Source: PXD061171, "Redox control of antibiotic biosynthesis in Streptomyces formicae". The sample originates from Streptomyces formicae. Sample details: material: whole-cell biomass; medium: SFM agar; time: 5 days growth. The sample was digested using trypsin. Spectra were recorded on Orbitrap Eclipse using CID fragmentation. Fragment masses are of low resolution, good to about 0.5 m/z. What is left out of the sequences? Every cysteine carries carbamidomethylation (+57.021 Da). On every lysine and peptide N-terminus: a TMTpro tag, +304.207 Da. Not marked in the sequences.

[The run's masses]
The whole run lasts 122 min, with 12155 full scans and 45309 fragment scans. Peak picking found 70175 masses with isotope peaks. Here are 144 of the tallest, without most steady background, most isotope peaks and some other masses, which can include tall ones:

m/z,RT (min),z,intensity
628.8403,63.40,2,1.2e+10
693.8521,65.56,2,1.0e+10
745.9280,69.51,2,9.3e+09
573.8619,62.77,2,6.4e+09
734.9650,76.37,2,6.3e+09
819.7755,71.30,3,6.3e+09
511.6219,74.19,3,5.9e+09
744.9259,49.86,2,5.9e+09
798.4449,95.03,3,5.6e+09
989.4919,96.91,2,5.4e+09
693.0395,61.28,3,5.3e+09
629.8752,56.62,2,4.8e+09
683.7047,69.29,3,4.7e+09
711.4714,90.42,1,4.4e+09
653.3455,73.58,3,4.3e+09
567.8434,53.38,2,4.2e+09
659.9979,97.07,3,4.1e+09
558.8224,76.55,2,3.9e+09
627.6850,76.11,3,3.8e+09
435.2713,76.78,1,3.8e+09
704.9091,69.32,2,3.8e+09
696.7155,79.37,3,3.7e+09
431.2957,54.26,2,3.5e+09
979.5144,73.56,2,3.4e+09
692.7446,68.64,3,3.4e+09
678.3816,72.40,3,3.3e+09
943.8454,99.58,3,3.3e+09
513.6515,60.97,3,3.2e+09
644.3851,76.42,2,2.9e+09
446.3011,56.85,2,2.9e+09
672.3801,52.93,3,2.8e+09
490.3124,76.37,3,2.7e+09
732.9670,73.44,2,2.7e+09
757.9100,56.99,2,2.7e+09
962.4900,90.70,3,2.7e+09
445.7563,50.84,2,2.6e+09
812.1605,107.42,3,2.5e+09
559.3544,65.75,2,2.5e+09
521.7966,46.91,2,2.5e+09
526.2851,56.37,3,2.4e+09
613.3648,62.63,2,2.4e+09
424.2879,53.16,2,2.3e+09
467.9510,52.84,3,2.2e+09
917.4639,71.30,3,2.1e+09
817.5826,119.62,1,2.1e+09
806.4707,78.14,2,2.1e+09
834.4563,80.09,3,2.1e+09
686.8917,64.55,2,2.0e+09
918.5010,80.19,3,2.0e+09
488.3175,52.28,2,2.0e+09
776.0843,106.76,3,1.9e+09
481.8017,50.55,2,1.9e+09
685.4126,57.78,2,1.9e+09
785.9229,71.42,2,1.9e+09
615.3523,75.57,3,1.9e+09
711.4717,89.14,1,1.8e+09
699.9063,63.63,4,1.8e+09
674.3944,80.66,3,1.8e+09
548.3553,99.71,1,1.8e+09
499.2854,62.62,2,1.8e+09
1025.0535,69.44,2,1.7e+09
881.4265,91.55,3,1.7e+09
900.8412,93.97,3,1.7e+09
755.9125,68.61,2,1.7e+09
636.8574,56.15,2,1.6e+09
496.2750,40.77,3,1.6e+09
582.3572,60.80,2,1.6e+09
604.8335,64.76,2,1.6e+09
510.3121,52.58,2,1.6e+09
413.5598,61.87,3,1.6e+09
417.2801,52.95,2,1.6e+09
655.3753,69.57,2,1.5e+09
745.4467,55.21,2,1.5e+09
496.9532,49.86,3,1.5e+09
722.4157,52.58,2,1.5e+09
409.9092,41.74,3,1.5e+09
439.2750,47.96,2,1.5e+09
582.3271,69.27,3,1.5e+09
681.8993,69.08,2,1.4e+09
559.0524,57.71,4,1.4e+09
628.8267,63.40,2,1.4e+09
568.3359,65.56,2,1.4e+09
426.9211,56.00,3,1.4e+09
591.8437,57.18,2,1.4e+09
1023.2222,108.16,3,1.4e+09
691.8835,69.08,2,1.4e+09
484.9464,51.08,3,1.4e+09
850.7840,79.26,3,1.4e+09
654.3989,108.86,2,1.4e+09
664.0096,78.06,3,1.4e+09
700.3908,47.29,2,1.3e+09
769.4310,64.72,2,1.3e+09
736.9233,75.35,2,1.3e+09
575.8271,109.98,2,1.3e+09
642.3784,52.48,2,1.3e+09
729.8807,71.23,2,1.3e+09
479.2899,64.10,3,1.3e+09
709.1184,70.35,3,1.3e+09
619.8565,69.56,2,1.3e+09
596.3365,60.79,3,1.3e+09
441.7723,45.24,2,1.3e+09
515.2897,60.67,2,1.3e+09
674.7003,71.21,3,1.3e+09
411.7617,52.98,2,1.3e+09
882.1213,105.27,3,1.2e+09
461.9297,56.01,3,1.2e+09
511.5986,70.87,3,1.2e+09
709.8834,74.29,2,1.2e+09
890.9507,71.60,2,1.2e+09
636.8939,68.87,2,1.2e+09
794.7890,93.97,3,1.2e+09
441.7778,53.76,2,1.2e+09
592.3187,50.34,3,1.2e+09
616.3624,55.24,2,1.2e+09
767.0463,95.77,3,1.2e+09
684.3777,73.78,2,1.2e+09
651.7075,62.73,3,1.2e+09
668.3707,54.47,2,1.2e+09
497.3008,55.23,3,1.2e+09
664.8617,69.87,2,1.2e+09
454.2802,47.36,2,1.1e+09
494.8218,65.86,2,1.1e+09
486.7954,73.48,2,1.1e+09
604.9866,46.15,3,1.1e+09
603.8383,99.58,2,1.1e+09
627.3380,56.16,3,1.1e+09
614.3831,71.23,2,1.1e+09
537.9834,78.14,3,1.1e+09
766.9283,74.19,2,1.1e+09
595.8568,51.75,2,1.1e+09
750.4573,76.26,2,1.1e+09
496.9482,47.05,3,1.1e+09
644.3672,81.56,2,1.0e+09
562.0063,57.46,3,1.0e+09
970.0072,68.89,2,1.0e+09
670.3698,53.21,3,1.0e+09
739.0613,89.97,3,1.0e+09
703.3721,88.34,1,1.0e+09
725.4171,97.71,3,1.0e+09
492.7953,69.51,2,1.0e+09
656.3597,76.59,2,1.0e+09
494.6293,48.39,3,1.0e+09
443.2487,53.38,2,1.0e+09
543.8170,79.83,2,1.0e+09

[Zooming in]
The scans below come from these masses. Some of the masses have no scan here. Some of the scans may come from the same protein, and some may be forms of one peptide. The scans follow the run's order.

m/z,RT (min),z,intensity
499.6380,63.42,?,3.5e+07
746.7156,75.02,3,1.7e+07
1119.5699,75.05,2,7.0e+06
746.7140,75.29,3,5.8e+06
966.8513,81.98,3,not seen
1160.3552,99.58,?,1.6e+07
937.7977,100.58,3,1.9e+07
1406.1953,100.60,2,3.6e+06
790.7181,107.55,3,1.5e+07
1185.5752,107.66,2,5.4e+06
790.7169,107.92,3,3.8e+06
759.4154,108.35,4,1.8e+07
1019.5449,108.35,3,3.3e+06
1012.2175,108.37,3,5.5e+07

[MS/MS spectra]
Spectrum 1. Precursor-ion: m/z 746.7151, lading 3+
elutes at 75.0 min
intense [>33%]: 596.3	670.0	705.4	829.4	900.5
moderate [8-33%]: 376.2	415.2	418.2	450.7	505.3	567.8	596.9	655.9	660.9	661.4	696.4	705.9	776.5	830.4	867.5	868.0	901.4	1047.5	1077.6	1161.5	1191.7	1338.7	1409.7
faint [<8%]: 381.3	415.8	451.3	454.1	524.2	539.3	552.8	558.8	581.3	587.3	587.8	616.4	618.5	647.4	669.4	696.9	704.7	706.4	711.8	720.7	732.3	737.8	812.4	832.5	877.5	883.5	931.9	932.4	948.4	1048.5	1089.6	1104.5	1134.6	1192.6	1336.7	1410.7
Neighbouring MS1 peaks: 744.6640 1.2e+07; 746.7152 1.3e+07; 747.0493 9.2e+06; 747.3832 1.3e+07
Fragment assignments:
| m/z | ion |
|---|---|
| 376.2 | y3 |
| 505.3 | y4 |
| 732.3 | y6 |
| 829.4 | y7 |
| 415.2 | y7^2 |
| 900.5 | y8 |
| 450.7 | y8^2 |
| 1047.5 | y9 |
| 524.2 | y9^2 |
| 1104.5 | y10 |
| 552.8 | y10^2 |
| 1161.5 | y11 |
| 581.3 | y11^2 |
| 418.2 | b1 |
| 776.5 | b5 |
| 948.4 | b7 |
| 1077.6 | b8 |
| 1134.6 | b9 |
| 567.8 | b9^2 |
| 1191.7 | b10 |
| 596.3 | b10^2 |
| 1338.7 | b11 |
| 670.0 | b11^2 |
| 1409.7 | b12 |
| 705.4 | b12^2 |
| 931.9 | b16^2 |
| 812.4 | y7-NH3 |
| 883.5 | y8-NH3 |
| 660.9 | b11-H2O^2 |
| 696.4 | b12-H2O^2 |
| 867.5 | y17^2 or b15^2 |
| 830.4 | y7 iso1 |
| 901.4 | y8 iso1 |
| 1048.5 | y9 iso1 |
| 1192.6 | b10 iso1 |
| 1410.7 | b12 iso1 |
Candidate sequences: {"LSTGLGDEGGFAPNLESNR": "99%"}

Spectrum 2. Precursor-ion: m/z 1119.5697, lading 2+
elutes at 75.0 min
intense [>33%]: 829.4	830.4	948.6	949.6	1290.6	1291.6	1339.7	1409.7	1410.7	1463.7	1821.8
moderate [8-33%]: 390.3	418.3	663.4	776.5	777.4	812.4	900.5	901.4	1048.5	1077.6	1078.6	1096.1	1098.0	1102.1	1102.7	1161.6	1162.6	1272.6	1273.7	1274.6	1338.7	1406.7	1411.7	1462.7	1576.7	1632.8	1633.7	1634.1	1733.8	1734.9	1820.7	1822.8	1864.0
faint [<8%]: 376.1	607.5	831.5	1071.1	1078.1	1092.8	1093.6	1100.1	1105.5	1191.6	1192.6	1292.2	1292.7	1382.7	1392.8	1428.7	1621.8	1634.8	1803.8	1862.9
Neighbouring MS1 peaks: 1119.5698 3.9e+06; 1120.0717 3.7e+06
Same neutral mass as scan 1, in a different charge state and at about the same time. The peaks in common include scan 1's b8, b10, b11, b12, y3, y7, y8 and y11.
Fragment assignments:
| m/z | ion |
|---|---|
| 376.1 | y3 |
| 829.4 | y7 |
| 900.5 | y8 |
| 1161.6 | y11 |
| 1290.6 | y12 |
| 1462.7 | y14 |
| 1632.8 | y16 |
| 1733.8 | y17 |
| 1820.7 | y18 |
| 418.3 | b1 |
| 663.4 | b4 |
| 776.5 | b5 |
| 948.6 | b7 |
| 1077.6 | b8 |
| 1191.6 | b10 |
| 1338.7 | b11 |
| 1409.7 | b12 |
| 1862.9 | b16 |
| 812.4 | y7-NH3 |
| 1272.6 | y12-H2O |
| 1273.7 | y12-NH3 |
| 1803.8 | y18-NH3 |
| 1392.8 | b12-NH3 |
| 390.3 | a1 |
| 777.4 | b5 iso1 |
| 830.4 | y7 iso1 |
| 901.4 | y8 iso1 |
| 1274.6 | y12-NH3 iso1 |
Candidate sequences: {"LSTGLGDEGGFAPNLESNR": "99%"}

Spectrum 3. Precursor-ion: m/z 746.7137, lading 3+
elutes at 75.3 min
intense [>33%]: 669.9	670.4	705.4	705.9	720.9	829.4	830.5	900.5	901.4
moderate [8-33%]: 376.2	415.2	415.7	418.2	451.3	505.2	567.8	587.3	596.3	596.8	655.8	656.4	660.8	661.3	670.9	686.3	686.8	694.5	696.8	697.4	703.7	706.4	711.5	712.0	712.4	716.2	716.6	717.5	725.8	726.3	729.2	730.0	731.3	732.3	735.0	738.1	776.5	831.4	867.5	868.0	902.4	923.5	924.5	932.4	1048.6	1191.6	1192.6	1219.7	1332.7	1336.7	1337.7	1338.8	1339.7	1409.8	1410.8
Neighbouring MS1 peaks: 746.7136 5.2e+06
Same precursor as scan 1 and at about the same time. Recurring here: that scan's b12, b12^2, y3, y4, y6, y7, y7^2 and y8.
Fragment assignments:
| m/z | ion |
|---|---|
| 376.2 | y3 |
| 505.2 | y4 |
| 732.3 | y6 |
| 829.4 | y7 |
| 415.2 | y7^2 |
| 900.5 | y8 |
| 418.2 | b1 |
| 776.5 | b5 |
| 567.8 | b9^2 |
| 1191.6 | b10 |
| 596.3 | b10^2 |
| 669.9 | b11^2 |
| 1409.8 | b12 |
| 705.4 | b12^2 |
| 932.4 | b16^2 |
| 694.5 | y13-H2O^2 |
| 587.3 | b10-H2O^2 |
| 660.8 | b11-H2O^2 |
| 867.5 | y17^2 or b15^2 |
| 830.5 | y7 iso1 |
| 901.4 | y8 iso1 |
| 1192.6 | b10 iso1 |
| 1410.8 | b12 iso1 |
Candidate sequences: {"LSTGLGDEGGFAPNLESNR": "99%"}

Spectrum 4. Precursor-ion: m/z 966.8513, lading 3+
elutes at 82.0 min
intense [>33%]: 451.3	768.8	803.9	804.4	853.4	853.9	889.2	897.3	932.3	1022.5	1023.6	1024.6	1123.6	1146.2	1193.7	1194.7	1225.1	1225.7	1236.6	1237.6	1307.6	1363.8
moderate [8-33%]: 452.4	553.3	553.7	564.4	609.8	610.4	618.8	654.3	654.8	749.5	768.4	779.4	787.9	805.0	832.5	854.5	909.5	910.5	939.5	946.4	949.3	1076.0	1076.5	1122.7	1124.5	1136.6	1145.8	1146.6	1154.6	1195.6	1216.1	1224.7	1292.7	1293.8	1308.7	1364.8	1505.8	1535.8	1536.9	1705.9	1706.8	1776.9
Fragment assignments:
| m/z | ion |
|---|---|
| 451.3 | y1 |
| 564.4 | y2 |
| 749.5 | y4 |
| 909.5 | y5 |
| 1023.6 | y6 |
| 1122.7 | y7 |
| 1193.7 | y8 |
| 1292.7 | y9 |
| 1363.8 | y10 |
| 939.5 | y15^2 |
| 1225.7 | y20^2 |
| 1022.5 | b7 |
| 1123.6 | b8 |
| 1236.6 | b9 |
| 618.8 | b9^2 |
| 1307.6 | b10 |
| 654.3 | b10^2 |
| 1535.8 | b12 |
| 768.8 | b12^2 |
| 803.9 | b13^2 |
| 1705.9 | b14 |
| 853.9 | b14^2 |
| 1776.9 | b15 |
| 889.2 | b15^2 |
| 1076.0 | b18^2 |
| 1224.7 | b21^2 |
| 787.9 | y12-NH3^2 or y12-H2O^2 |
| 452.4 | y1 iso1 |
| 1024.6 | y6 iso1 |
| 1124.5 | b8 iso1 |
| 1194.7 | y8 iso1 |
| 1293.8 | y9 iso1 |
| 1308.7 | b10 iso1 |
| 1364.8 | y10 iso1 |
| 1536.9 | b12 iso1 |
Candidate sequences: {"SGETEDVTIADLAVAVNCGQIK": "99%"}

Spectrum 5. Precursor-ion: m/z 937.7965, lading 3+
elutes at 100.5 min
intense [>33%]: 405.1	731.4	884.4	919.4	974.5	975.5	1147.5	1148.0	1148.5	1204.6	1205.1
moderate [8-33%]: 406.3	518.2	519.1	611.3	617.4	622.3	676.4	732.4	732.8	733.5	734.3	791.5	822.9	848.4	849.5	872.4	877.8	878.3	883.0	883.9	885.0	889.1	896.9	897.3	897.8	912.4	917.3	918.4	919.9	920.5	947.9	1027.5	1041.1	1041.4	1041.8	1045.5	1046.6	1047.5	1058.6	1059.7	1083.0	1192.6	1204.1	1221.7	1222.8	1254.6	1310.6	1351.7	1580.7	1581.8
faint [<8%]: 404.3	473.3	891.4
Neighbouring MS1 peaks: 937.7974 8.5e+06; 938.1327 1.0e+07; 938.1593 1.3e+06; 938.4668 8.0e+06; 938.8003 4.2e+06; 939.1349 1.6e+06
Fragment assignments:
| m/z | ion |
|---|---|
| 405.1 | y3 |
| 518.2 | y4 |
| 617.4 | y5 |
| 731.4 | y6 |
| 917.3 | y7 |
| 974.5 | y8 |
| 1045.5 | y9 |
| 877.8 | y14^2 |
| 404.3 | b1 |
| 848.4 | b5 |
| 1058.6 | b7 |
| 1221.7 | b8 |
| 1580.7 | b11 |
| 883.9 | b12^2 |
| 919.4 | b13^2 |
| 947.9 | b14^2 |
| 1041.1 | b15^2 |
| 1148.0 | b17^2 |
| 1204.1 | b18^2 |
| 1254.6 | b19^2 |
| 1027.5 | y9-H2O |
| 733.5 | b4 or b10^2 |
| 406.3 | y3 iso1 |
| 519.1 | y4 iso1 |
| 732.4 | y6 iso1 |
| 918.4 | y7 iso1 |
| 975.5 | y8 iso1 |
| 1059.7 | b7 iso1 |
| 1222.8 | b8 iso1 |
Candidate sequences: {"VSIEDPLYEDDWAGWNVITER": "99%"}

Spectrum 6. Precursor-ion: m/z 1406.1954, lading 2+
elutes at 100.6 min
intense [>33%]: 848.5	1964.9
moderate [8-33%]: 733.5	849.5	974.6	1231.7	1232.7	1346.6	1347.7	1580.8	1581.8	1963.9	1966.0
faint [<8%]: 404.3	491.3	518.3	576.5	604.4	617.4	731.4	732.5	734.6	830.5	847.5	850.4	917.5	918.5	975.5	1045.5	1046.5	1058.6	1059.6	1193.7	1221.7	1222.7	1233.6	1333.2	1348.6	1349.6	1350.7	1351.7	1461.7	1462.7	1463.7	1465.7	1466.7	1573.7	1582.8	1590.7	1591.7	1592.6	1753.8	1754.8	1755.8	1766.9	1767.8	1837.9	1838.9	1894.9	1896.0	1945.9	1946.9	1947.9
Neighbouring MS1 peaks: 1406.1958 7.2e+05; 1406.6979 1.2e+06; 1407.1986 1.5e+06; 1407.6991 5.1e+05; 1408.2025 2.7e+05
The same neutral mass as scan 5, at another charge and at about the same time. Recurring here: that scan's b7, b8, b11, y4, y5, y6, y8 and y9.
Fragment assignments:
| m/z | ion |
|---|---|
| 518.3 | y4 |
| 617.4 | y5 |
| 731.4 | y6 |
| 974.6 | y8 |
| 1045.5 | y9 |
| 1231.7 | y10 |
| 1346.6 | y11 |
| 1461.7 | y12 |
| 1590.7 | y13 |
| 1753.8 | y14 |
| 1963.9 | y16 |
| 404.3 | b1 |
| 491.3 | b2 |
| 604.4 | b3 |
| 733.5 | b4 |
| 848.5 | b5 |
| 1058.6 | b7 |
| 1221.7 | b8 |
| 1350.7 | b9 |
| 1465.7 | b10 |
| 1580.8 | b11 |
| 1766.9 | b12 |
| 1837.9 | b13 |
| 1894.9 | b14 |
| 1945.9 | y16-H2O |
| 1946.9 | y16-NH3 |
| 830.5 | b5-H2O |
| 732.5 | y6 iso1 |
| 734.6 | b4 iso1 |
| 849.5 | b5 iso1 |
| 975.5 | y8 iso1 |
| 1059.6 | b7 iso1 |
| 1222.7 | b8 iso1 |
| 1347.7 | y11 iso1 |
| 1351.7 | b9 iso1 |
| 1466.7 | b10 iso1 |
| 1767.8 | b12 iso1 |
| 1947.9 | y16-NH3 iso1 |
Candidate sequences: {"VSIEDPLYEDDWAGWNVITER": "99%"}

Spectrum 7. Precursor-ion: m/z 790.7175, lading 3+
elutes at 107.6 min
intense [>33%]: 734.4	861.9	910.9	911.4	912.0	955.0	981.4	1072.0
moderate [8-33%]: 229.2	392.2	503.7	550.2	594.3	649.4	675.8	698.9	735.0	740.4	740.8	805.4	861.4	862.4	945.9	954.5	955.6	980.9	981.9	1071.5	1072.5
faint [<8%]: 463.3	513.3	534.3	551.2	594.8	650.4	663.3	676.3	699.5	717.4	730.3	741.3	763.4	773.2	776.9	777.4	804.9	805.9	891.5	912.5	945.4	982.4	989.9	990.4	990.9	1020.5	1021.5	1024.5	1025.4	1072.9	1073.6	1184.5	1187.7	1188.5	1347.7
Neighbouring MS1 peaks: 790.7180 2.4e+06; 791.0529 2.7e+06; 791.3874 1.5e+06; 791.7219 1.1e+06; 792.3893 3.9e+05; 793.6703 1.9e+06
Fragment assignments:
| m/z | ion |
|---|---|
| 229.2 | y2 |
| 550.2 | y5 |
| 649.4 | y6 |
| 891.5 | y8 |
| 1020.5 | y9 |
| 534.3 | b3 |
| 663.3 | b4 |
| 1024.5 | b7 |
| 1187.7 | b8 |
| 594.3 | b8^2 |
| 675.8 | b9^2 |
| 740.4 | b10^2 |
| 804.9 | b11^2 |
| 861.9 | b12^2 |
| 910.9 | b13^2 |
| 954.5 | b14^2 |
| 989.9 | b15^2 |
| 1071.5 | b16^2 |
| 392.2 | y3 or b1 |
| 980.9 | b15-H2O^2 or y17-H2O^2 |
| 551.2 | y5 iso1 |
| 650.4 | y6 iso1 |
| 1188.5 | b8 iso1 |
Candidate sequences: {"SAAEMTEYYEELVSAYPL": "90%"}

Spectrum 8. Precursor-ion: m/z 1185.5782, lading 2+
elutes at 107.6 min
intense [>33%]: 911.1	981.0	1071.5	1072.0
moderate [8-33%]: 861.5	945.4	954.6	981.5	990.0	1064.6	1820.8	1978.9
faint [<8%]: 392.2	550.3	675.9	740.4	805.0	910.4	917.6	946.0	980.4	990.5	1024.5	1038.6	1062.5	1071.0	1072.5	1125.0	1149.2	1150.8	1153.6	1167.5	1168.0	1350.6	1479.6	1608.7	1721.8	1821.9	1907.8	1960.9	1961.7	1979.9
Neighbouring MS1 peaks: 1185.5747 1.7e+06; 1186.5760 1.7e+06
Fragment assignments:
| m/z | ion |
|---|---|
| 550.3 | y5 |
| 1024.5 | b7 |
| 1350.6 | b9 |
| 1479.6 | b10 |
| 1608.7 | b11 |
| 1721.8 | b12 |
| 1820.8 | b13 |
| 1978.9 | y17 or b15 |
| 1821.9 | b13 iso1 |
Candidate sequences: {"SAAEMTEYYEELVSAYPL": "85%", "ASAEMTEYYEELVSAYPL": "5%"}

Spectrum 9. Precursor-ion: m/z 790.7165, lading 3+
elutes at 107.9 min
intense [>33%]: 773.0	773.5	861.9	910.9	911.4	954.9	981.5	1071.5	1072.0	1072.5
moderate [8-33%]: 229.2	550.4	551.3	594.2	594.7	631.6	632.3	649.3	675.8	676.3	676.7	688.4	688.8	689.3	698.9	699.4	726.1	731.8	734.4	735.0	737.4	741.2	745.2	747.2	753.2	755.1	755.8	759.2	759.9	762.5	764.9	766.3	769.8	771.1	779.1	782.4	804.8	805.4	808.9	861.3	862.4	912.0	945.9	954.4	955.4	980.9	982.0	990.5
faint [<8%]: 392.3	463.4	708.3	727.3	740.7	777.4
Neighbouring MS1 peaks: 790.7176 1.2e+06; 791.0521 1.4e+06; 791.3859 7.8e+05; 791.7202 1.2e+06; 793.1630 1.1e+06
Same precursor as scan 7 and at about the same time. Shared peaks include scan 7's b10^2, b12^2, b13^2, b14^2, b16^2, y2, y5 and y6.
Fragment assignments:
| m/z | ion |
|---|---|
| 229.2 | y2 |
| 550.4 | y5 |
| 649.3 | y6 |
| 762.5 | y7 |
| 675.8 | b9^2 |
| 740.7 | b10^2 |
| 861.9 | b12^2 |
| 911.4 | b13^2 |
| 954.9 | b14^2 |
| 1072.0 | b16^2 |
| 777.4 | b5-NH3 |
Candidate sequences: {"SAAEMTEYYEELVSAYPL": "90%"}

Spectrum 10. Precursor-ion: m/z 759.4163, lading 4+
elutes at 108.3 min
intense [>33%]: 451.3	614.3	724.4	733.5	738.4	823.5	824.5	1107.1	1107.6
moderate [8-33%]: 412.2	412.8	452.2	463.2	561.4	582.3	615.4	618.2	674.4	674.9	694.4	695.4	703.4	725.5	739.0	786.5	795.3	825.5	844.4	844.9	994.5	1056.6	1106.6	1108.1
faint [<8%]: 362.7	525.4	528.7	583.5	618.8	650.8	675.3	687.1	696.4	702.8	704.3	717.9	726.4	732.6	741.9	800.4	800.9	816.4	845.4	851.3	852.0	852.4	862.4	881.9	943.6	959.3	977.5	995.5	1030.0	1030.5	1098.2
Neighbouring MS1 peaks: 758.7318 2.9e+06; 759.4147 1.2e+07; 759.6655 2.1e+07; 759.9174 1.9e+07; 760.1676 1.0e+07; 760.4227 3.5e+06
Fragment assignments:
| m/z | ion |
|---|---|
| 451.3 | y1 |
| 614.3 | y2 |
| 844.9 | y13^2 |
| 561.4 | b3 |
| 724.4 | b4 |
| 823.5 | b5 |
| 412.2 | b5^2 |
| 674.4 | b10^2 |
| 795.3 | b13^2 |
| 994.5 | b17^2 |
| 1030.5 | y6-H2O |
| 1106.6 | b8 or y18^2 |
| 452.2 | y1 iso1 |
| 615.4 | y2 iso1 |
| 725.5 | b4 iso1 |
| 824.5 | b5 iso1 |
Candidate sequences: {"QAGYVPGEQIGLALDVAASEFYK": "90%"}

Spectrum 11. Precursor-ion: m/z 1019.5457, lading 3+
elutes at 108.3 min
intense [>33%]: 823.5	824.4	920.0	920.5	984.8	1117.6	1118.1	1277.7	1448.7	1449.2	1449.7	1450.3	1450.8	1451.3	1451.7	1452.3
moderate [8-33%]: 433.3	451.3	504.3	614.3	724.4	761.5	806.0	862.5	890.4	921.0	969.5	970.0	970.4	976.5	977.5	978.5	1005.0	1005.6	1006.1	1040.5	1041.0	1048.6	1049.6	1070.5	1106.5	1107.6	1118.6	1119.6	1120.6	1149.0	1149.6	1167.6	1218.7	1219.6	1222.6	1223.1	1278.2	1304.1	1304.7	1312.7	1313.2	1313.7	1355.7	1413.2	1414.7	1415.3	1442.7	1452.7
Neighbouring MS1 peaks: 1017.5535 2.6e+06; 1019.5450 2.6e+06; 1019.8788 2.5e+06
Against scan 10, the neutral mass is about 21.98 Da heavier. Shared peaks include scan 10's b4, b5, y1 and y2.
Fragment assignments:
| m/z | ion |
|---|---|
| 451.3 | y1 |
| 614.3 | y2 |
| 761.5 | y3 |
| 890.4 | y4 |
| 1048.6 | y6 |
| 1119.6 | y7 |
| 1218.7 | y8 |
| 1355.7 | y9 |
| 1117.6 | y18^2 |
| 1167.6 | y19^2 |
| 1312.7 | y22^2 |
| 433.3 | b1 |
| 504.3 | b2 |
| 724.4 | b4 |
| 823.5 | b5 |
| 920.5 | b6 |
| 1106.5 | b8 |
| 920.0 | b15^2 |
| 969.5 | b16^2 |
| 1005.0 | b17^2 |
| 1450.8 | y10-H2O |
| 1451.7 | y10-NH3 |
| 977.5 | y5 or b7 |
| 1040.5 | y16^2 or b18^2 |
| 824.4 | b5 iso1 |
| 1049.6 | y6 iso1 |
| 1120.6 | y7 iso1 |
| 1219.6 | y8 iso1 |
Candidate sequences: {"QAGYVPGEQIGLALDVAASEFYK plus a sodium ion in place of a proton (+21.982 Da), site not determined": "90%"}

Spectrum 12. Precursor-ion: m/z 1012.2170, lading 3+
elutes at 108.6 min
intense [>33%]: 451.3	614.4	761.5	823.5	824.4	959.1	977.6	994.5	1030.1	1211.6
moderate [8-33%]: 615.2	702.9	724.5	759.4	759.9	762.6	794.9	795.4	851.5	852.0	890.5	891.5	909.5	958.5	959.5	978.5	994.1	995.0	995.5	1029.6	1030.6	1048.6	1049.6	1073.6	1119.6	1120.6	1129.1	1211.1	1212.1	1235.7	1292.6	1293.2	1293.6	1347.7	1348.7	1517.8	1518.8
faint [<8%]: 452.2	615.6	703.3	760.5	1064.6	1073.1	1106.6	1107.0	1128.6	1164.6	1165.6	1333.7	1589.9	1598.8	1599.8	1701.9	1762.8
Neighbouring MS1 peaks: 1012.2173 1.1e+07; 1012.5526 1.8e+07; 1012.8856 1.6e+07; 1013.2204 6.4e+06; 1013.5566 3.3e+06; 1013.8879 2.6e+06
The same neutral mass as scan 10, at another charge and at about the same time. The peaks in common include scan 10's b4, b5, b13^2, b17^2, y1 and y2.
Fragment assignments:
| m/z | ion |
|---|---|
| 451.3 | y1 |
| 614.4 | y2 |
| 761.5 | y3 |
| 890.5 | y4 |
| 1048.6 | y6 |
| 1119.6 | y7 |
| 1333.7 | y9 |
| 1107.0 | y18^2 |
| 724.5 | b4 |
| 823.5 | b5 |
| 1347.7 | b10 |
| 702.9 | b11^2 |
| 794.9 | b13^2 |
| 1701.9 | b14 |
| 852.0 | b14^2 |
| 909.5 | b15^2 |
| 958.5 | b16^2 |
| 994.5 | b17^2 |
| 1073.1 | b19^2 |
| 1211.6 | b21^2 |
| 1030.6 | y6-H2O |
| 1128.6 | b20-H2O^2 |
| 759.4 | y11^2 or b12^2 |
| 977.6 | y5 or b7 |
| 1029.6 | y16^2 or b18^2 |
| 1292.6 | b22^2 or y22-H2O^2 |
| 1517.8 | y11 or b12 |
| 452.2 | y1 iso1 |
| 615.2 | y2 iso1 |
| 762.6 | y3 iso1 |
| 824.4 | b5 iso1 |
| 891.5 | y4 iso1 |
| 1049.6 | y6 iso1 |
| 1120.6 | y7 iso1 |
| 1348.7 | b10 iso1 |
Candidate sequences: {"QAGYVPGEQIGLALDVAASEFYK": "99%"}

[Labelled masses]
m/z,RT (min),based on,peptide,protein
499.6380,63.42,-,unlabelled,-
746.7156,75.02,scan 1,LSTGLGDEGGFAPNLESNR,eno
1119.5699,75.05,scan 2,LSTGLGDEGGFAPNLESNR,eno
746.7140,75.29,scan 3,LSTGLGDEGGFAPNLESNR,eno
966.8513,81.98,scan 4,SGETEDVTIADLAVAVNCGQIK,eno
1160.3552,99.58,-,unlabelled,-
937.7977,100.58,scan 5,VSIEDPLYEDDWAGWNVITER,eno
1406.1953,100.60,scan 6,VSIEDPLYEDDWAGWNVITER,eno
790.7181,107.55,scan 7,SAAEMTEYYEELVSAYPL,eno
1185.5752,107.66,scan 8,SAAEMTEYYEELVSAYPL,eno
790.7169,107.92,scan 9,SAAEMTEYYEELVSAYPL,eno
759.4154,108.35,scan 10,QAGYVPGEQIGLALDVAASEFYK,eno
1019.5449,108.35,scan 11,QAGYVPGEQIGLALDVAASEFYK with a sodium ion in place of a proton (+21.982 Da); the site is not settled,eno
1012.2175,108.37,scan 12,QAGYVPGEQIGLALDVAASEFYK,eno

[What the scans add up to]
- Scans 1, 2, 3, 4, 5, 6, 7, 8, 9, 10, 11 and 12: 5 peptides of Enolase (eno, A0A291Q9C5). These scans cover residues 198-216, 228-250, 262-300 and 365-386 of its 426 residues.